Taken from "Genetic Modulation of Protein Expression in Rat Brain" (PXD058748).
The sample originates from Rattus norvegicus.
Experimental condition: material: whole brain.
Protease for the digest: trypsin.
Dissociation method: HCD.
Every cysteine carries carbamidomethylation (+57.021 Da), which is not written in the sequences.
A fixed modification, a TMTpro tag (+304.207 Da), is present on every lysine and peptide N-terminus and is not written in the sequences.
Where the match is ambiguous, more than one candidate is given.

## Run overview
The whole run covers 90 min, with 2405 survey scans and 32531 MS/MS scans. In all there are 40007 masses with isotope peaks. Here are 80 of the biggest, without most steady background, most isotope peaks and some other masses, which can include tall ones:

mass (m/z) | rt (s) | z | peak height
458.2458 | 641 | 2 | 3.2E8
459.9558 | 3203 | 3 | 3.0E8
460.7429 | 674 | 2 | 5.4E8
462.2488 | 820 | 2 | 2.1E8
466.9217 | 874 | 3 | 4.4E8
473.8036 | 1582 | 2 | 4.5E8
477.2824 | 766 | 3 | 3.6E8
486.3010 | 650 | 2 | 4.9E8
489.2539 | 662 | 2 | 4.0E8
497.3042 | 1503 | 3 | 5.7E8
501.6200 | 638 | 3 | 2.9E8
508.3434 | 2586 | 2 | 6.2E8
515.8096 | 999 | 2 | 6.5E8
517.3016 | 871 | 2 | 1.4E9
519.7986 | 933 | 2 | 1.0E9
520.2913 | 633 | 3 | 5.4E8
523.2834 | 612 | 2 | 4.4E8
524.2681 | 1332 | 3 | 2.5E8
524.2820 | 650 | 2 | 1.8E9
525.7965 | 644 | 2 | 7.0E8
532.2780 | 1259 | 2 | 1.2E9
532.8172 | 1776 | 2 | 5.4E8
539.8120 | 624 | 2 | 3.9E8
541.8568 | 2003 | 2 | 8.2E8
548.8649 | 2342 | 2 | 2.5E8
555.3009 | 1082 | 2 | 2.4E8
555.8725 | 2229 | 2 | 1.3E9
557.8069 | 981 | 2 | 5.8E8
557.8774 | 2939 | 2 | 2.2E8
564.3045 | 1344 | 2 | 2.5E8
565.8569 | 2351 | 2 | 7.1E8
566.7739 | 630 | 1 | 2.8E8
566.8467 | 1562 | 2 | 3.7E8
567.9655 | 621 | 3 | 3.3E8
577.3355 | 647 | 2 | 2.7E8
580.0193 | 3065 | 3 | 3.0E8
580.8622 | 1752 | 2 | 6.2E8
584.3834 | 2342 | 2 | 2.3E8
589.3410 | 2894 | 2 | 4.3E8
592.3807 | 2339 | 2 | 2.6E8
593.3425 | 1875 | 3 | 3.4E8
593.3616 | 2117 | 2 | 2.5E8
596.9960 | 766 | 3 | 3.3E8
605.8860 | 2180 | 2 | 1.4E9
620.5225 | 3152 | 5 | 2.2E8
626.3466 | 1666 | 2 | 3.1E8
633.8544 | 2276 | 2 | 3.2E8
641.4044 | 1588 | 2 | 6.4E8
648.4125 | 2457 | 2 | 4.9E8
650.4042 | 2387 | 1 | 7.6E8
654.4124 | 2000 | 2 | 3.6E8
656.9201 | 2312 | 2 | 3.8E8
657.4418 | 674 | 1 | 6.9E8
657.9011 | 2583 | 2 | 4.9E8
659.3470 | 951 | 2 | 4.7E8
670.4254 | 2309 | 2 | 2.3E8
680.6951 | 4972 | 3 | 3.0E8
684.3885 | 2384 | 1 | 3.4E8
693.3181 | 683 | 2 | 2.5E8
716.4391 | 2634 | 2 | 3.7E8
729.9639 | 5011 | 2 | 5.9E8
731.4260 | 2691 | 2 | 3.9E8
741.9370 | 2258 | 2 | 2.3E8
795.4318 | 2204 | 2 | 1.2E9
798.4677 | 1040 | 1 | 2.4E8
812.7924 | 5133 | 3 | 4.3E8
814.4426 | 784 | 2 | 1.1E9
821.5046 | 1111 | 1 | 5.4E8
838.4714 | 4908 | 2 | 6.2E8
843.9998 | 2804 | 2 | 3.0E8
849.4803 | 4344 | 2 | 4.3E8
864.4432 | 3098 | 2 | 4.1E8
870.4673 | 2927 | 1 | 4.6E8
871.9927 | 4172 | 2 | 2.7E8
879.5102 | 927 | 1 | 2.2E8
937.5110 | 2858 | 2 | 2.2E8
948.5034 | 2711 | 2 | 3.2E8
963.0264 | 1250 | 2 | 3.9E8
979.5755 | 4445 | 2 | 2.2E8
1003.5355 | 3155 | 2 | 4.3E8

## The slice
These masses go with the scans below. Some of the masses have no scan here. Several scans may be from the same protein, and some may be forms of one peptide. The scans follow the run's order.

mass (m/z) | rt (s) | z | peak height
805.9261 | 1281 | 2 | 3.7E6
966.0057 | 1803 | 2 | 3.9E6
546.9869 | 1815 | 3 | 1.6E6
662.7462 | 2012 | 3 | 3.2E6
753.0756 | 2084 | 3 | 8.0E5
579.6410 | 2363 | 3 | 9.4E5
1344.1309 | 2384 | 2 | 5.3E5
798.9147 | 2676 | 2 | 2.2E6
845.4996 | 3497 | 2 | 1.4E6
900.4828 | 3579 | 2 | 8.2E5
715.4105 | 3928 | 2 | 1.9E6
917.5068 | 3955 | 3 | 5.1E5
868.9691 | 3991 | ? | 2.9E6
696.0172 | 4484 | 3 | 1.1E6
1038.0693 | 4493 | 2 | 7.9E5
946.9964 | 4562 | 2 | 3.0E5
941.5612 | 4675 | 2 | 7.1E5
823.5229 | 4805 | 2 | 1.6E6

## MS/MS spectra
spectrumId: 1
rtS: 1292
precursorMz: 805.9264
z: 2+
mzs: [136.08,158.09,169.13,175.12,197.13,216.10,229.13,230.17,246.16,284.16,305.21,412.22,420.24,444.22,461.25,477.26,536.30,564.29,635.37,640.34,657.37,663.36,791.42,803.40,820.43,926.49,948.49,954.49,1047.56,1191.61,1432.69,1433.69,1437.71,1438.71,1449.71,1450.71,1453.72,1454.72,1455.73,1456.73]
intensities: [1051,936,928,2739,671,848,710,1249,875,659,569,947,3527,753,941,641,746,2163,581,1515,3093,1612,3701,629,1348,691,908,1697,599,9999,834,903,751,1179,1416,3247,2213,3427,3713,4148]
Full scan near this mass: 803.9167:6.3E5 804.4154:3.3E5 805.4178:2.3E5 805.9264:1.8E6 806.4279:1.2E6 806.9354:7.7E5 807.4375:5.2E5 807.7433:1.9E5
Proposed peptide: DGSVQYPVSQAR (prob. 99%)
Source protein: Hyaluronan and proteoglycan link protein 4 (Hapln4, A0ABK0LGA2)
Ion assignments:
  1191.61 y11+
  791.42 b5+
  420.24 b1+
  657.37 y6+
  175.12 y1+
  564.29 b3+
  954.49 b6+
  663.36 b4+
  640.34 y6-NH3+
  820.43 y7+
  136.08 Y immonium
  412.22 internal PVSQ
  461.25 y4+
  158.09 y1-NH3+
  169.13 internal PV-CO
  948.49 y8+
  246.16 y2+
  216.10 internal SQ
  444.22 y4-NH3+
  536.30 a3+
  229.13 y2-NH3+
  926.49 a6+
  197.13 internal PV
  284.16 internal PVS
  477.26 b2+
  803.40 y7-NH3+
  1047.56 y9+
  635.37 a4+
  305.21 intact tag

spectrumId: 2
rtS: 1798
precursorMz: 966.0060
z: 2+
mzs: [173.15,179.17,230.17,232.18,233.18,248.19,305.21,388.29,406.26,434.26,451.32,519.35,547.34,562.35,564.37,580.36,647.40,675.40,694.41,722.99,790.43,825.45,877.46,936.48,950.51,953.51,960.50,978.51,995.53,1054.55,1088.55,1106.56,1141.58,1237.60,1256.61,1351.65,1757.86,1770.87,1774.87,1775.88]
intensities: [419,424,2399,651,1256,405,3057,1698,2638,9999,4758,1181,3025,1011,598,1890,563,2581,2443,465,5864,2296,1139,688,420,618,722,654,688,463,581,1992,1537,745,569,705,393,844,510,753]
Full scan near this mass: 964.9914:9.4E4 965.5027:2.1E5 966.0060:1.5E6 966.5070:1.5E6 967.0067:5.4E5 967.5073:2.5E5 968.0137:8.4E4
Proposed peptide: ELQDSTQMNEK (prob. 99%)
Source protein: Cullin 2 (Cul2, D4A0H4)
Ion assignments:
  434.26 b1+
  790.43 b4+
  451.32 y1+
  305.21 intact tag
  547.34 b2+
  406.26 a1+
  675.40 b3+
  694.41 y3+
  825.45 y4+
  1106.56 b7+
  580.36 y2+
  1141.58 y7+
  519.35 a2+
  877.46 b5+
  562.35 y2-H2O+
  1237.60 b8+
  960.50 b6-H2O+
  1351.65 b9+
  936.48 y5-NH3+
  978.51 b6+
  953.51 y5+
  1088.55 b7-H2O+
  1256.61 y8+
  647.40 a3+
  1054.55 y6+
  950.51 a6+

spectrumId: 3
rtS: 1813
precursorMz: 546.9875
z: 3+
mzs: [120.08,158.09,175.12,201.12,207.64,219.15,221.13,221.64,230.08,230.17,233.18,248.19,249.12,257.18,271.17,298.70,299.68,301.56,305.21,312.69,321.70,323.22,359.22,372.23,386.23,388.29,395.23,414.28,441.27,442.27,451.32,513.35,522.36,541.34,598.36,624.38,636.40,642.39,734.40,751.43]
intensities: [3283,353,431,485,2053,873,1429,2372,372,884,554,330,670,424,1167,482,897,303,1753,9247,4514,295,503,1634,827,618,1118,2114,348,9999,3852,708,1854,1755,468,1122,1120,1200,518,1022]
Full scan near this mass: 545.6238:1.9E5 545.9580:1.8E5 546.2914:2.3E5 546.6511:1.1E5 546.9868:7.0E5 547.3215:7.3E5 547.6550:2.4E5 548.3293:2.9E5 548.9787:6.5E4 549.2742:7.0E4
Proposed peptide: HVTFVDNAK (prob. 99%)
Source protein: Ubiquitin-like modifier-activating enzyme ATG7 (Atg7, Q641Y5)
Ion assignments:
  442.27 b1+
  312.69 b3-H2O++
  321.70 b3++
  451.32 y1+
  120.08 F immonium
  221.64 b1++
  414.28 a1+
  522.36 y2+
  541.34 b2+
  305.21 intact tag
  221.13 internal TF-CO
  642.39 b3+
  271.17 b2++
  624.38 b3-H2O+
  636.40 y3+
  395.23 b4++
  751.43 y4+
  386.23 b4-H2O++
  513.35 a2+
  249.12 internal TF
  734.40 y4-NH3+
  201.12 internal VT
  230.08 internal DN

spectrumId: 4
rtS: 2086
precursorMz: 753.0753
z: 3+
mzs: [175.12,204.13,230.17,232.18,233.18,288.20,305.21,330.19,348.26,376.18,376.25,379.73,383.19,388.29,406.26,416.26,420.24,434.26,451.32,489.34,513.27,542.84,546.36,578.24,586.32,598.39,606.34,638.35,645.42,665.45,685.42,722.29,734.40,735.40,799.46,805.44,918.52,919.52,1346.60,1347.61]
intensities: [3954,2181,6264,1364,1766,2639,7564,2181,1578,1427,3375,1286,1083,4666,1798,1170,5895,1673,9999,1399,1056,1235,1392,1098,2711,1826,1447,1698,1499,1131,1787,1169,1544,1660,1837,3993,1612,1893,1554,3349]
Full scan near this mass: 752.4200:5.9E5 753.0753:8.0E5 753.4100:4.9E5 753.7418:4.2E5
Proposed peptide: DKPYACDNSFK (prob. 90%)
Source protein: Double PHD fingers 2 (Dpf2, A0ABK0LDI8)
Ion assignments:
  451.32 y1+
  305.21 intact tag
  420.24 b1+
  799.46 y4+
  598.39 y2+
  685.42 y3+

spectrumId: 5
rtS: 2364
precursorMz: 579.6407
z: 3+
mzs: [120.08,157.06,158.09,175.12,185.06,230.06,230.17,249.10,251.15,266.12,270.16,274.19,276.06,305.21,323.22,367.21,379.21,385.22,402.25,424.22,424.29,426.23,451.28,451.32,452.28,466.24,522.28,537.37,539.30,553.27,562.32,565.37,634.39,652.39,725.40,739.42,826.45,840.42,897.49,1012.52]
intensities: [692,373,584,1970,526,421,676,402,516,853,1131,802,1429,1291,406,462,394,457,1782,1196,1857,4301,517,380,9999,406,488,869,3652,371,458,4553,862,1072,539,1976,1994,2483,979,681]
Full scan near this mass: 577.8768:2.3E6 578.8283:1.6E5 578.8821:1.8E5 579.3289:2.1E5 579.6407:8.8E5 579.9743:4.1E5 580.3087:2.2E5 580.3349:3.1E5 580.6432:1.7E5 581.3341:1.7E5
Proposed peptide: FICDASSLHQVR (prob. 99%)
Source protein: Translational activator of cytochrome c oxidase 1 (Taco1, B2RYT9)
Ion assignments:
  452.28 b1+
  565.37 b2+
  539.30 y4+
  840.42 b4+
  826.45 y7+
  739.42 y6+
  175.12 y1+
  424.29 a1+
  402.25 y3+
  276.06 internal CD
  305.21 intact tag
  270.16 y4++
  652.39 y5+
  897.49 y8+
  537.37 a2+
  266.12 internal HQ
  274.19 y2+
  120.08 F immonium
  1012.52 y9+
  158.09 y1-NH3+
  725.40 b3+
  251.15 internal LH
  522.28 y4-NH3+
  385.22 y3-NH3+
  466.24 internal SLHQ
  379.21 internal LHQ

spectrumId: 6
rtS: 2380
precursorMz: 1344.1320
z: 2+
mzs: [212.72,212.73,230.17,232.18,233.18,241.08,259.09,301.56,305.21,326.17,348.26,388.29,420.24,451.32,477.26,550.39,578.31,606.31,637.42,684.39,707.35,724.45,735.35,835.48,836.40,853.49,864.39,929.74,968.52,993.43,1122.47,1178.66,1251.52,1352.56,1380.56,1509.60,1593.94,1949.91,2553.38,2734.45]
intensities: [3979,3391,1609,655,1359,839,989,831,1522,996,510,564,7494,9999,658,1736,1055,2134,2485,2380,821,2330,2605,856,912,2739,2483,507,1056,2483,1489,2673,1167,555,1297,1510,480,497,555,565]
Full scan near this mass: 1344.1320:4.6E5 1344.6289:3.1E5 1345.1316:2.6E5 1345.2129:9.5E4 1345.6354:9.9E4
Proposed peptide: DGEEEEEEEEPLDESSVK (prob. 99%)
Source protein: Beta-catenin-like protein 1 (Ctnnbl1, Q4V8K2)
Ion assignments:
  451.32 y1+
  420.24 b1+
  853.49 y5+
  1178.66 y8+
  735.35 b4+
  637.42 y3+
  864.39 b5+
  993.43 b6+
  724.45 y4+
  606.31 b3+
  550.39 y2+
  305.21 intact tag
  1509.60 b10+
  1122.47 b7+
  1380.56 b9+
  1251.52 b8+
  968.52 y6+
  578.31 a3+
  326.17 internal PLD
  259.09 internal EE
  836.40 a5+
  835.48 y5-H2O+
  241.08 internal EE-H2O
  707.35 a4+
  477.26 b2+
  1352.56 a9+

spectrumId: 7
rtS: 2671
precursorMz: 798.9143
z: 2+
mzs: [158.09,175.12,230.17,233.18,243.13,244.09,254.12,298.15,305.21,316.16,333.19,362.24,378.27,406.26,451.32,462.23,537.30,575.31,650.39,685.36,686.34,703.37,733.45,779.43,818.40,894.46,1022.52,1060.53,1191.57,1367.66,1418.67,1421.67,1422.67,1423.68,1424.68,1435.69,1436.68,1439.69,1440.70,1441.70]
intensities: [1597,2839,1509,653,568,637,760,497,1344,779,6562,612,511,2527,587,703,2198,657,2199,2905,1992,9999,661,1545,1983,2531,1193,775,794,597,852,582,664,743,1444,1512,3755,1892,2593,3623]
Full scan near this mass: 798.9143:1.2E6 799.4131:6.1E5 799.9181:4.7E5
Proposed peptide: TMLEDQLEGTR (prob. 99%)
Source protein: Coiled coil domain containing 88A (Ccdc88a, A0ABK0LW68)
Ion assignments:
  703.37 y6+
  333.19 y3+
  685.36 y6-H2O+
  175.12 y1+
  894.46 b5+
  406.26 b1+
  650.39 b3+
  537.30 b2+
  686.34 y6-NH3+
  818.40 y7+
  158.09 y1-NH3+
  779.43 b4+
  305.21 intact tag
  1022.52 b6+
  1191.57 y10+
  316.16 y3-NH3+
  1060.53 y9+
  462.23 y4+
  575.31 y5+
  244.09 internal DQ
  243.13 internal LE
  378.27 a1+

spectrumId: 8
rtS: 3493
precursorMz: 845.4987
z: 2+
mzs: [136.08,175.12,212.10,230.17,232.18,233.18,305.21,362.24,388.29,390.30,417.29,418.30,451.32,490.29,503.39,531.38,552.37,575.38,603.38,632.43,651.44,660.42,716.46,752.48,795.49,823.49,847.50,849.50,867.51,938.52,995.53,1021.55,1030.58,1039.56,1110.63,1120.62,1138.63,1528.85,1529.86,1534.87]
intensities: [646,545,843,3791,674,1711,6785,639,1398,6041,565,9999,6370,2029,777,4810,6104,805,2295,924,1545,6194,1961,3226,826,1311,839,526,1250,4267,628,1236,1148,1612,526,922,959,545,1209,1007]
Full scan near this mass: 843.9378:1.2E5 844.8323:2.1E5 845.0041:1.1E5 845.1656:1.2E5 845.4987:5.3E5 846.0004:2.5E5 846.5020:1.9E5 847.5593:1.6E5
Proposed peptide: LLEYDTVTK (prob. 99%)
Source protein: Adipocyte plasma membrane-associated protein (Apmap, Q7TP48)
Ion assignments:
  418.30 b1+
  305.21 intact tag
  451.32 y1+
  660.42 b3+
  552.37 y2+
  390.30 a1+
  531.38 b2+
  938.52 b5+
  752.48 y4+
  1039.56 b6+
  651.44 y3+
  823.49 b4+
  867.51 y5+
  1021.55 b6-H2O+
  1030.58 y6+
  1138.63 b7+
  632.43 a3+
  1120.62 b7-H2O+
  795.49 a4+
  503.39 a2+
  136.08 Y immonium
  849.50 y5-H2O+
  1110.63 a7+

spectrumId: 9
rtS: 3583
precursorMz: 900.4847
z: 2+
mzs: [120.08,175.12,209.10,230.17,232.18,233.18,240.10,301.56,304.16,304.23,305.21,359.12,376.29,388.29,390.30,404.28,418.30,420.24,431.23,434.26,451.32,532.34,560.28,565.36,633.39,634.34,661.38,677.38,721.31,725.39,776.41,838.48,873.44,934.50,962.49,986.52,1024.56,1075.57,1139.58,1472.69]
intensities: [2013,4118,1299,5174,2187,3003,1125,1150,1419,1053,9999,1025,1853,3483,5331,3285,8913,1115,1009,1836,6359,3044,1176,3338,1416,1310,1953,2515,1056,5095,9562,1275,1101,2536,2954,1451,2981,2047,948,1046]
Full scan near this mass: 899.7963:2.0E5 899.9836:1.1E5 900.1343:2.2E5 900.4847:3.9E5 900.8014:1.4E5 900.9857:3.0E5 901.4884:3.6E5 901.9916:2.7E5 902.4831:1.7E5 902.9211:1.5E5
Proposed peptide: INEDWLCNK (prob. 99%)
Source protein: RNA-binding protein 10 (Rbm10, A6JZT6)
Ion assignments:
  305.21 intact tag
  776.41 b4+
  418.30 b1+
  451.32 y1+
  390.30 a1+
  725.39 y3+
  565.36 y2+
  532.34 b2+
  1024.56 y5+
  962.49 b5+
  934.50 a5+
  1075.57 b6+
  661.38 b3+
  633.39 a3+
  838.48 y4+
  359.12 internal NED
  1139.58 y6+

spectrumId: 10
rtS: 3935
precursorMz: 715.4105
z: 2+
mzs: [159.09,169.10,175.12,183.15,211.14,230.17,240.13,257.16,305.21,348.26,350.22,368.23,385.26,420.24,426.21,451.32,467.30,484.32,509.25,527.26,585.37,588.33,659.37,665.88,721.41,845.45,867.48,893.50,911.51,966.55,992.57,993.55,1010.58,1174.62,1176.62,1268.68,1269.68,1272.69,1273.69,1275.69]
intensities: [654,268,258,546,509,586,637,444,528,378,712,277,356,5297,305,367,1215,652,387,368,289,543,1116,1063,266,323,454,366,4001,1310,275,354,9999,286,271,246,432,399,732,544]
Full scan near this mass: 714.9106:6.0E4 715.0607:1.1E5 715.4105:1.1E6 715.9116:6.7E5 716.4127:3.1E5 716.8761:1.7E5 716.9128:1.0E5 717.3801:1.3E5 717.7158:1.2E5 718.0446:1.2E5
Proposed peptide: DPAAWTPLRV (prob. 99%)
Source protein: Hyaluronan and proteoglycan link protein 4 (Hapln4, A0ABK0LGA2)
Ion assignments:
  1010.58 y9+
  420.24 b1+
  467.30 y4-NH3+
  659.37 b4+
  159.09 W immonium
  484.32 y4+
  240.13 internal PAA
  183.15 internal PL-CO
  588.33 b3+
  305.21 intact tag
  211.14 internal PL
  257.16 y2-NH3+
  527.26 internal PAAWT
  993.55 y9-NH3+
  845.45 b5+
  426.21 internal PAAW
  585.37 y5+
  992.57 y9-H2O+
  169.10 internal PA

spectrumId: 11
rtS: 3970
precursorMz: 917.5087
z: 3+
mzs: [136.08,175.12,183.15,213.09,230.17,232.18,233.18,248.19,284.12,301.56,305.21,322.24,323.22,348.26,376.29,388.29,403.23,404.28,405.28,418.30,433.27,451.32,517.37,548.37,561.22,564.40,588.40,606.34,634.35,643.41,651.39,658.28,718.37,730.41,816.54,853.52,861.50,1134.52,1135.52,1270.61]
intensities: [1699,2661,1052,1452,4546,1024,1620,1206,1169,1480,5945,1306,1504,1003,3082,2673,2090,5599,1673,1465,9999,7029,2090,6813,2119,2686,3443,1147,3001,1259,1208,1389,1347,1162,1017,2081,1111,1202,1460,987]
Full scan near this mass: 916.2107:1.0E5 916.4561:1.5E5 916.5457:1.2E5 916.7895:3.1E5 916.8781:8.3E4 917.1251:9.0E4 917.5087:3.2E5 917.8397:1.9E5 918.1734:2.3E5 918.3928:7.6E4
Proposed peptide: QPLYEFEDCLGGGKPK (prob. 90%)
Source protein: Ubiquitin-like modifier-activating enzyme ATG7 (Atg7, Q641Y5)
Ion assignments:
  433.27 b1+
  451.32 y1+
  548.37 y2+
  305.21 intact tag
  136.08 Y immonium
  405.28 a1+
  643.41 b3+

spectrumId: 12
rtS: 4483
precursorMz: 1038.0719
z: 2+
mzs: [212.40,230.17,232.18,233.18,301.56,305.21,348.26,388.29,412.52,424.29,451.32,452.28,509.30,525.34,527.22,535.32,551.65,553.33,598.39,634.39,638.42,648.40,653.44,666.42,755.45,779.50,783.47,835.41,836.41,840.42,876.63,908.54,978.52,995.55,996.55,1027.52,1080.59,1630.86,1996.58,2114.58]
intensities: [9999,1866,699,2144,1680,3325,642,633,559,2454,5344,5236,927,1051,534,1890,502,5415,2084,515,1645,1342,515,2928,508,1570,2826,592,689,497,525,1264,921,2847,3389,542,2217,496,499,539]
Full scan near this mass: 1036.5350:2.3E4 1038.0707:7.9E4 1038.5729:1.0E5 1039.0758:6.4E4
Proposed peptide: FTILEGDPDGQFK (prob. 99%)
Source protein: Cadherin-15 (Cdh15, Q75NI5)
Ion assignments:
  553.33 b2+
  451.32 y1+
  452.28 b1+
  996.55 y6+ M+1
  305.21 intact tag
  666.42 b3+
  995.55 y6+
  783.47 y4+
  424.29 a1+
  1080.59 b7+
  598.39 y2+
  535.32 b2-H2O+
  638.42 a3+
  779.50 b4+
  648.40 b3-H2O+
  908.54 b5+
  525.34 a2+
  978.52 y6-NH3+

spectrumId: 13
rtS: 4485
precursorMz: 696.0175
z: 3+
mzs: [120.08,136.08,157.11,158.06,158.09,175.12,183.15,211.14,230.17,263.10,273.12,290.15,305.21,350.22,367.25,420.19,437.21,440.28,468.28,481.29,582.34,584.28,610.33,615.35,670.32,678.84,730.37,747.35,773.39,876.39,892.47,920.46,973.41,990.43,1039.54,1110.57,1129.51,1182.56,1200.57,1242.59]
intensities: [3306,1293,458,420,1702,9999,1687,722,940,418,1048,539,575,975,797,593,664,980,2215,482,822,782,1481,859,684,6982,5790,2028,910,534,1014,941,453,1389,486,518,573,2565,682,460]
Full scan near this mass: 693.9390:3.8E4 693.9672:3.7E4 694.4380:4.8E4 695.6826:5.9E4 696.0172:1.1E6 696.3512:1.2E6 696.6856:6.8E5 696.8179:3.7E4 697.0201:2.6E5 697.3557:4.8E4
Proposed peptide: YFDPLRNEYFFDR (prob. 99%)
Source protein: Potassium voltage-gated channel subfamily A member 2 (Kcna2, P63142) (or a close relative)
Ion assignments:
  175.12 y1+
  678.84 y10++
  730.37 b3+
  120.08 F immonium
  468.28 b1+
  747.35 y5+
  158.09 y1-NH3+
  183.15 internal PL-CO
  610.33 internal PLRNE
  990.43 y7+
  136.08 Y immonium
  273.12 y2-NH3+
  440.28 a1+
  773.39 internal PLRNEY
  615.35 b2+
  367.25 internal PLR
  584.28 y4+
  211.14 internal PL
  670.32 y10-NH3++
  437.21 y3+
  420.19 y3-NH3+
  305.21 intact tag
  1129.51 y8-NH3+
  290.15 y2+
  876.39 y6+
  481.29 internal PLRN
  1242.59 y9-NH3+
  157.11 y1-H2O+
  973.41 y7-NH3+
  263.10 internal FD

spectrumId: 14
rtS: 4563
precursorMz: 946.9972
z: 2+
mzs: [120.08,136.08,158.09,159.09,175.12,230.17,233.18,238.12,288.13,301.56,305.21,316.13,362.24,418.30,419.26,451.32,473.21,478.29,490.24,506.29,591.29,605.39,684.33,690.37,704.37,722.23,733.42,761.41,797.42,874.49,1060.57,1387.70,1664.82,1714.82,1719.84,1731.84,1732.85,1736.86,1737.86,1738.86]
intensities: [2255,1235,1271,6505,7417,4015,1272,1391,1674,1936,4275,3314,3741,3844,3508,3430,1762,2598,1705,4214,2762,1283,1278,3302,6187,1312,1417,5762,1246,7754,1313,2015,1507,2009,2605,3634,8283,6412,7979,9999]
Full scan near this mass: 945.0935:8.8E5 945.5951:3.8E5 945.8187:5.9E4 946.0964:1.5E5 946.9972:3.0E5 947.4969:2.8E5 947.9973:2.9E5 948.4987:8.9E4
Proposed peptide: GGSPSALWEITWER (prob. 99%)
Source protein: Golgi brefeldin A resistant guanine nucleotide exchange factor 1 (Gbf1, F1M8X9)
Ion assignments:
  874.49 b7+
  175.12 y1+
  159.09 W immonium
  704.37 y5+
  761.41 b6+
  305.21 intact tag
  506.29 b3+
  362.24 b1+
  419.26 b2+
  316.13 internal WE
  690.37 b5+
  591.29 y4+
  478.29 a3+
  1387.70 y11+
  473.21 y3-NH3+
  490.24 y3+
  288.13 internal TW
  733.42 a6+
  1060.57 b8+
  684.33 internal PSALWE
  158.09 y1-NH3+

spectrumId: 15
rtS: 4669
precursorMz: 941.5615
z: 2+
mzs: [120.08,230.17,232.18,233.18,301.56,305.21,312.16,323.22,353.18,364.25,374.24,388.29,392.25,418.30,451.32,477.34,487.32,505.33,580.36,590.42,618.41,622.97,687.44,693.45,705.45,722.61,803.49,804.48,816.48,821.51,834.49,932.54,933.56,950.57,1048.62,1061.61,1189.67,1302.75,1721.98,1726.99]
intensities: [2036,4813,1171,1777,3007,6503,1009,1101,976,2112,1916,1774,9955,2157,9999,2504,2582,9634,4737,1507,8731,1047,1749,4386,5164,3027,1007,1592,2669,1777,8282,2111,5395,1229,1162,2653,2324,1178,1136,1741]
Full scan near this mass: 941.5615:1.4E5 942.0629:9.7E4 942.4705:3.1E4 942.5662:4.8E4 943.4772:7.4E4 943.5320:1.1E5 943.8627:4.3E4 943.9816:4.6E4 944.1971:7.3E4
Proposed peptide: SLLSEVQQLEK (prob. 99%)
Source protein: DNA repair protein XRCC4 (Xrcc4, A0A8I5Y5Z6)
Ion assignments:
  451.32 y1+
  392.25 b1+
  505.33 b2+
  618.41 b3+
  834.49 b5+
  305.21 intact tag
  933.56 b6+
  705.45 b4+
  580.36 y2+
  693.45 y3+
  816.48 b5-H2O+
  1061.61 b7+
  487.32 b2-H2O+
  477.34 a2+
  1189.67 b8+
  364.25 a1+
  821.51 y4+
  687.44 b4-H2O+
  804.48 y4-NH3+
  590.42 a3+
  1302.75 b9+
  1048.62 y6+
  803.49 y4-H2O+

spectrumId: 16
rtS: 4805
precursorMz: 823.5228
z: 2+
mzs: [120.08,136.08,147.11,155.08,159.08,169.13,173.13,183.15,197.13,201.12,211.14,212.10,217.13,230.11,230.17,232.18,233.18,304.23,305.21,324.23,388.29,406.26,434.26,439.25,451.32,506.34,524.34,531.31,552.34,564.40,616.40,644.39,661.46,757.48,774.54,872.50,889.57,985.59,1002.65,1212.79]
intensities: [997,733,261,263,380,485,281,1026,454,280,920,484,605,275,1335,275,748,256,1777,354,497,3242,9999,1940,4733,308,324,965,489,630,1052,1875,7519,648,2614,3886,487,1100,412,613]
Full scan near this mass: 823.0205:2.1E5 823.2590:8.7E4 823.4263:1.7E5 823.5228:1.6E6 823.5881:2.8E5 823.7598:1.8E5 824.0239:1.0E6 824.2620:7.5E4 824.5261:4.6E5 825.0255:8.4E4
Proposed peptide: EPILDLPLK (prob. 99%)
Source protein: Type II inositol 1,4,5-trisphosphate 5-phosphatase (Inpp5b, D4A2N2)
Ion assignments:
  434.26 b1+
  661.46 y3+
  451.32 y1+
  872.50 b5+
  406.26 a1+
  774.54 y4+
  439.25 internal PILD
  644.39 b3+
  305.21 intact tag
  985.59 b6+
  616.40 a3+
  183.15 internal PI-CO
  531.31 b2+
  211.14 internal PI
  757.48 b4+
  564.40 y2+
  1212.79 y8+
  552.34 internal PILDL
  889.57 y5+
  1002.65 y6+
  324.23 internal PIL

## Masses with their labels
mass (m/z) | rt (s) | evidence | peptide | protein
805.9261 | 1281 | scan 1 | DGSVQYPVSQAR | Hapln4
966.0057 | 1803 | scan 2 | ELQDSTQMNEK | Cul2
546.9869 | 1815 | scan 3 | HVTFVDNAK | Atg7
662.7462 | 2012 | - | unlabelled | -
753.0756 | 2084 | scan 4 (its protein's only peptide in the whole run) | DKPYACDNSFK | Dpf2 (rests on one peptide)
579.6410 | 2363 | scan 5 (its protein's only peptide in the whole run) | FICDASSLHQVR | Taco1 (rests on one peptide)
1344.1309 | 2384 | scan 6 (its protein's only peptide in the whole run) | DGEEEEEEEEPLDESSVK | Ctnnbl1 (rests on one peptide)
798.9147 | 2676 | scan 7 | TMLEDQLEGTR | Ccdc88a
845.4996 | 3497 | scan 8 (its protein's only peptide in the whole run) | LLEYDTVTK | Apmap (rests on one peptide)
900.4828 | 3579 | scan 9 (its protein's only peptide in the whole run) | INEDWLCNK | Rbm10 (rests on one peptide)
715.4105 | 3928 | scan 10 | DPAAWTPLRV | Hapln4
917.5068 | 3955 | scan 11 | QPLYEFEDCLGGGKPK | Atg7
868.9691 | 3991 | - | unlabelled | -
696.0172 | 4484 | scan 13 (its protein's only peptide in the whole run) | YFDPLRNEYFFDR | Kcna2 (or a close relative) (rests on one peptide)
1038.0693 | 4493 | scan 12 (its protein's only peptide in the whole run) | FTILEGDPDGQFK | Cdh15 (rests on one peptide)
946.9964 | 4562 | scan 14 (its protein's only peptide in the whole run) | GGSPSALWEITWER | Gbf1 (rests on one peptide)
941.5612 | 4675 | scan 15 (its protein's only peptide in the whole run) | SLLSEVQQLEK | Xrcc4 (rests on one peptide)
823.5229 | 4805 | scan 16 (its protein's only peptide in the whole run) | EPILDLPLK | Inpp5b (rests on one peptide)

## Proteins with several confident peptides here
- Scans 1 and 10: 2 peptides of Hyaluronan and proteoglycan link protein 4 (Hapln4, A0ABK0LGA2). These scans cover residues 326-337 and 500-509 of its 509 residues.
- Scans 3 and 11: 2 peptides of Ubiquitin-like modifier-activating enzyme ATG7 (Atg7, Q641Y5). These scans cover residues 377-385 and 394-409 of its 698 residues.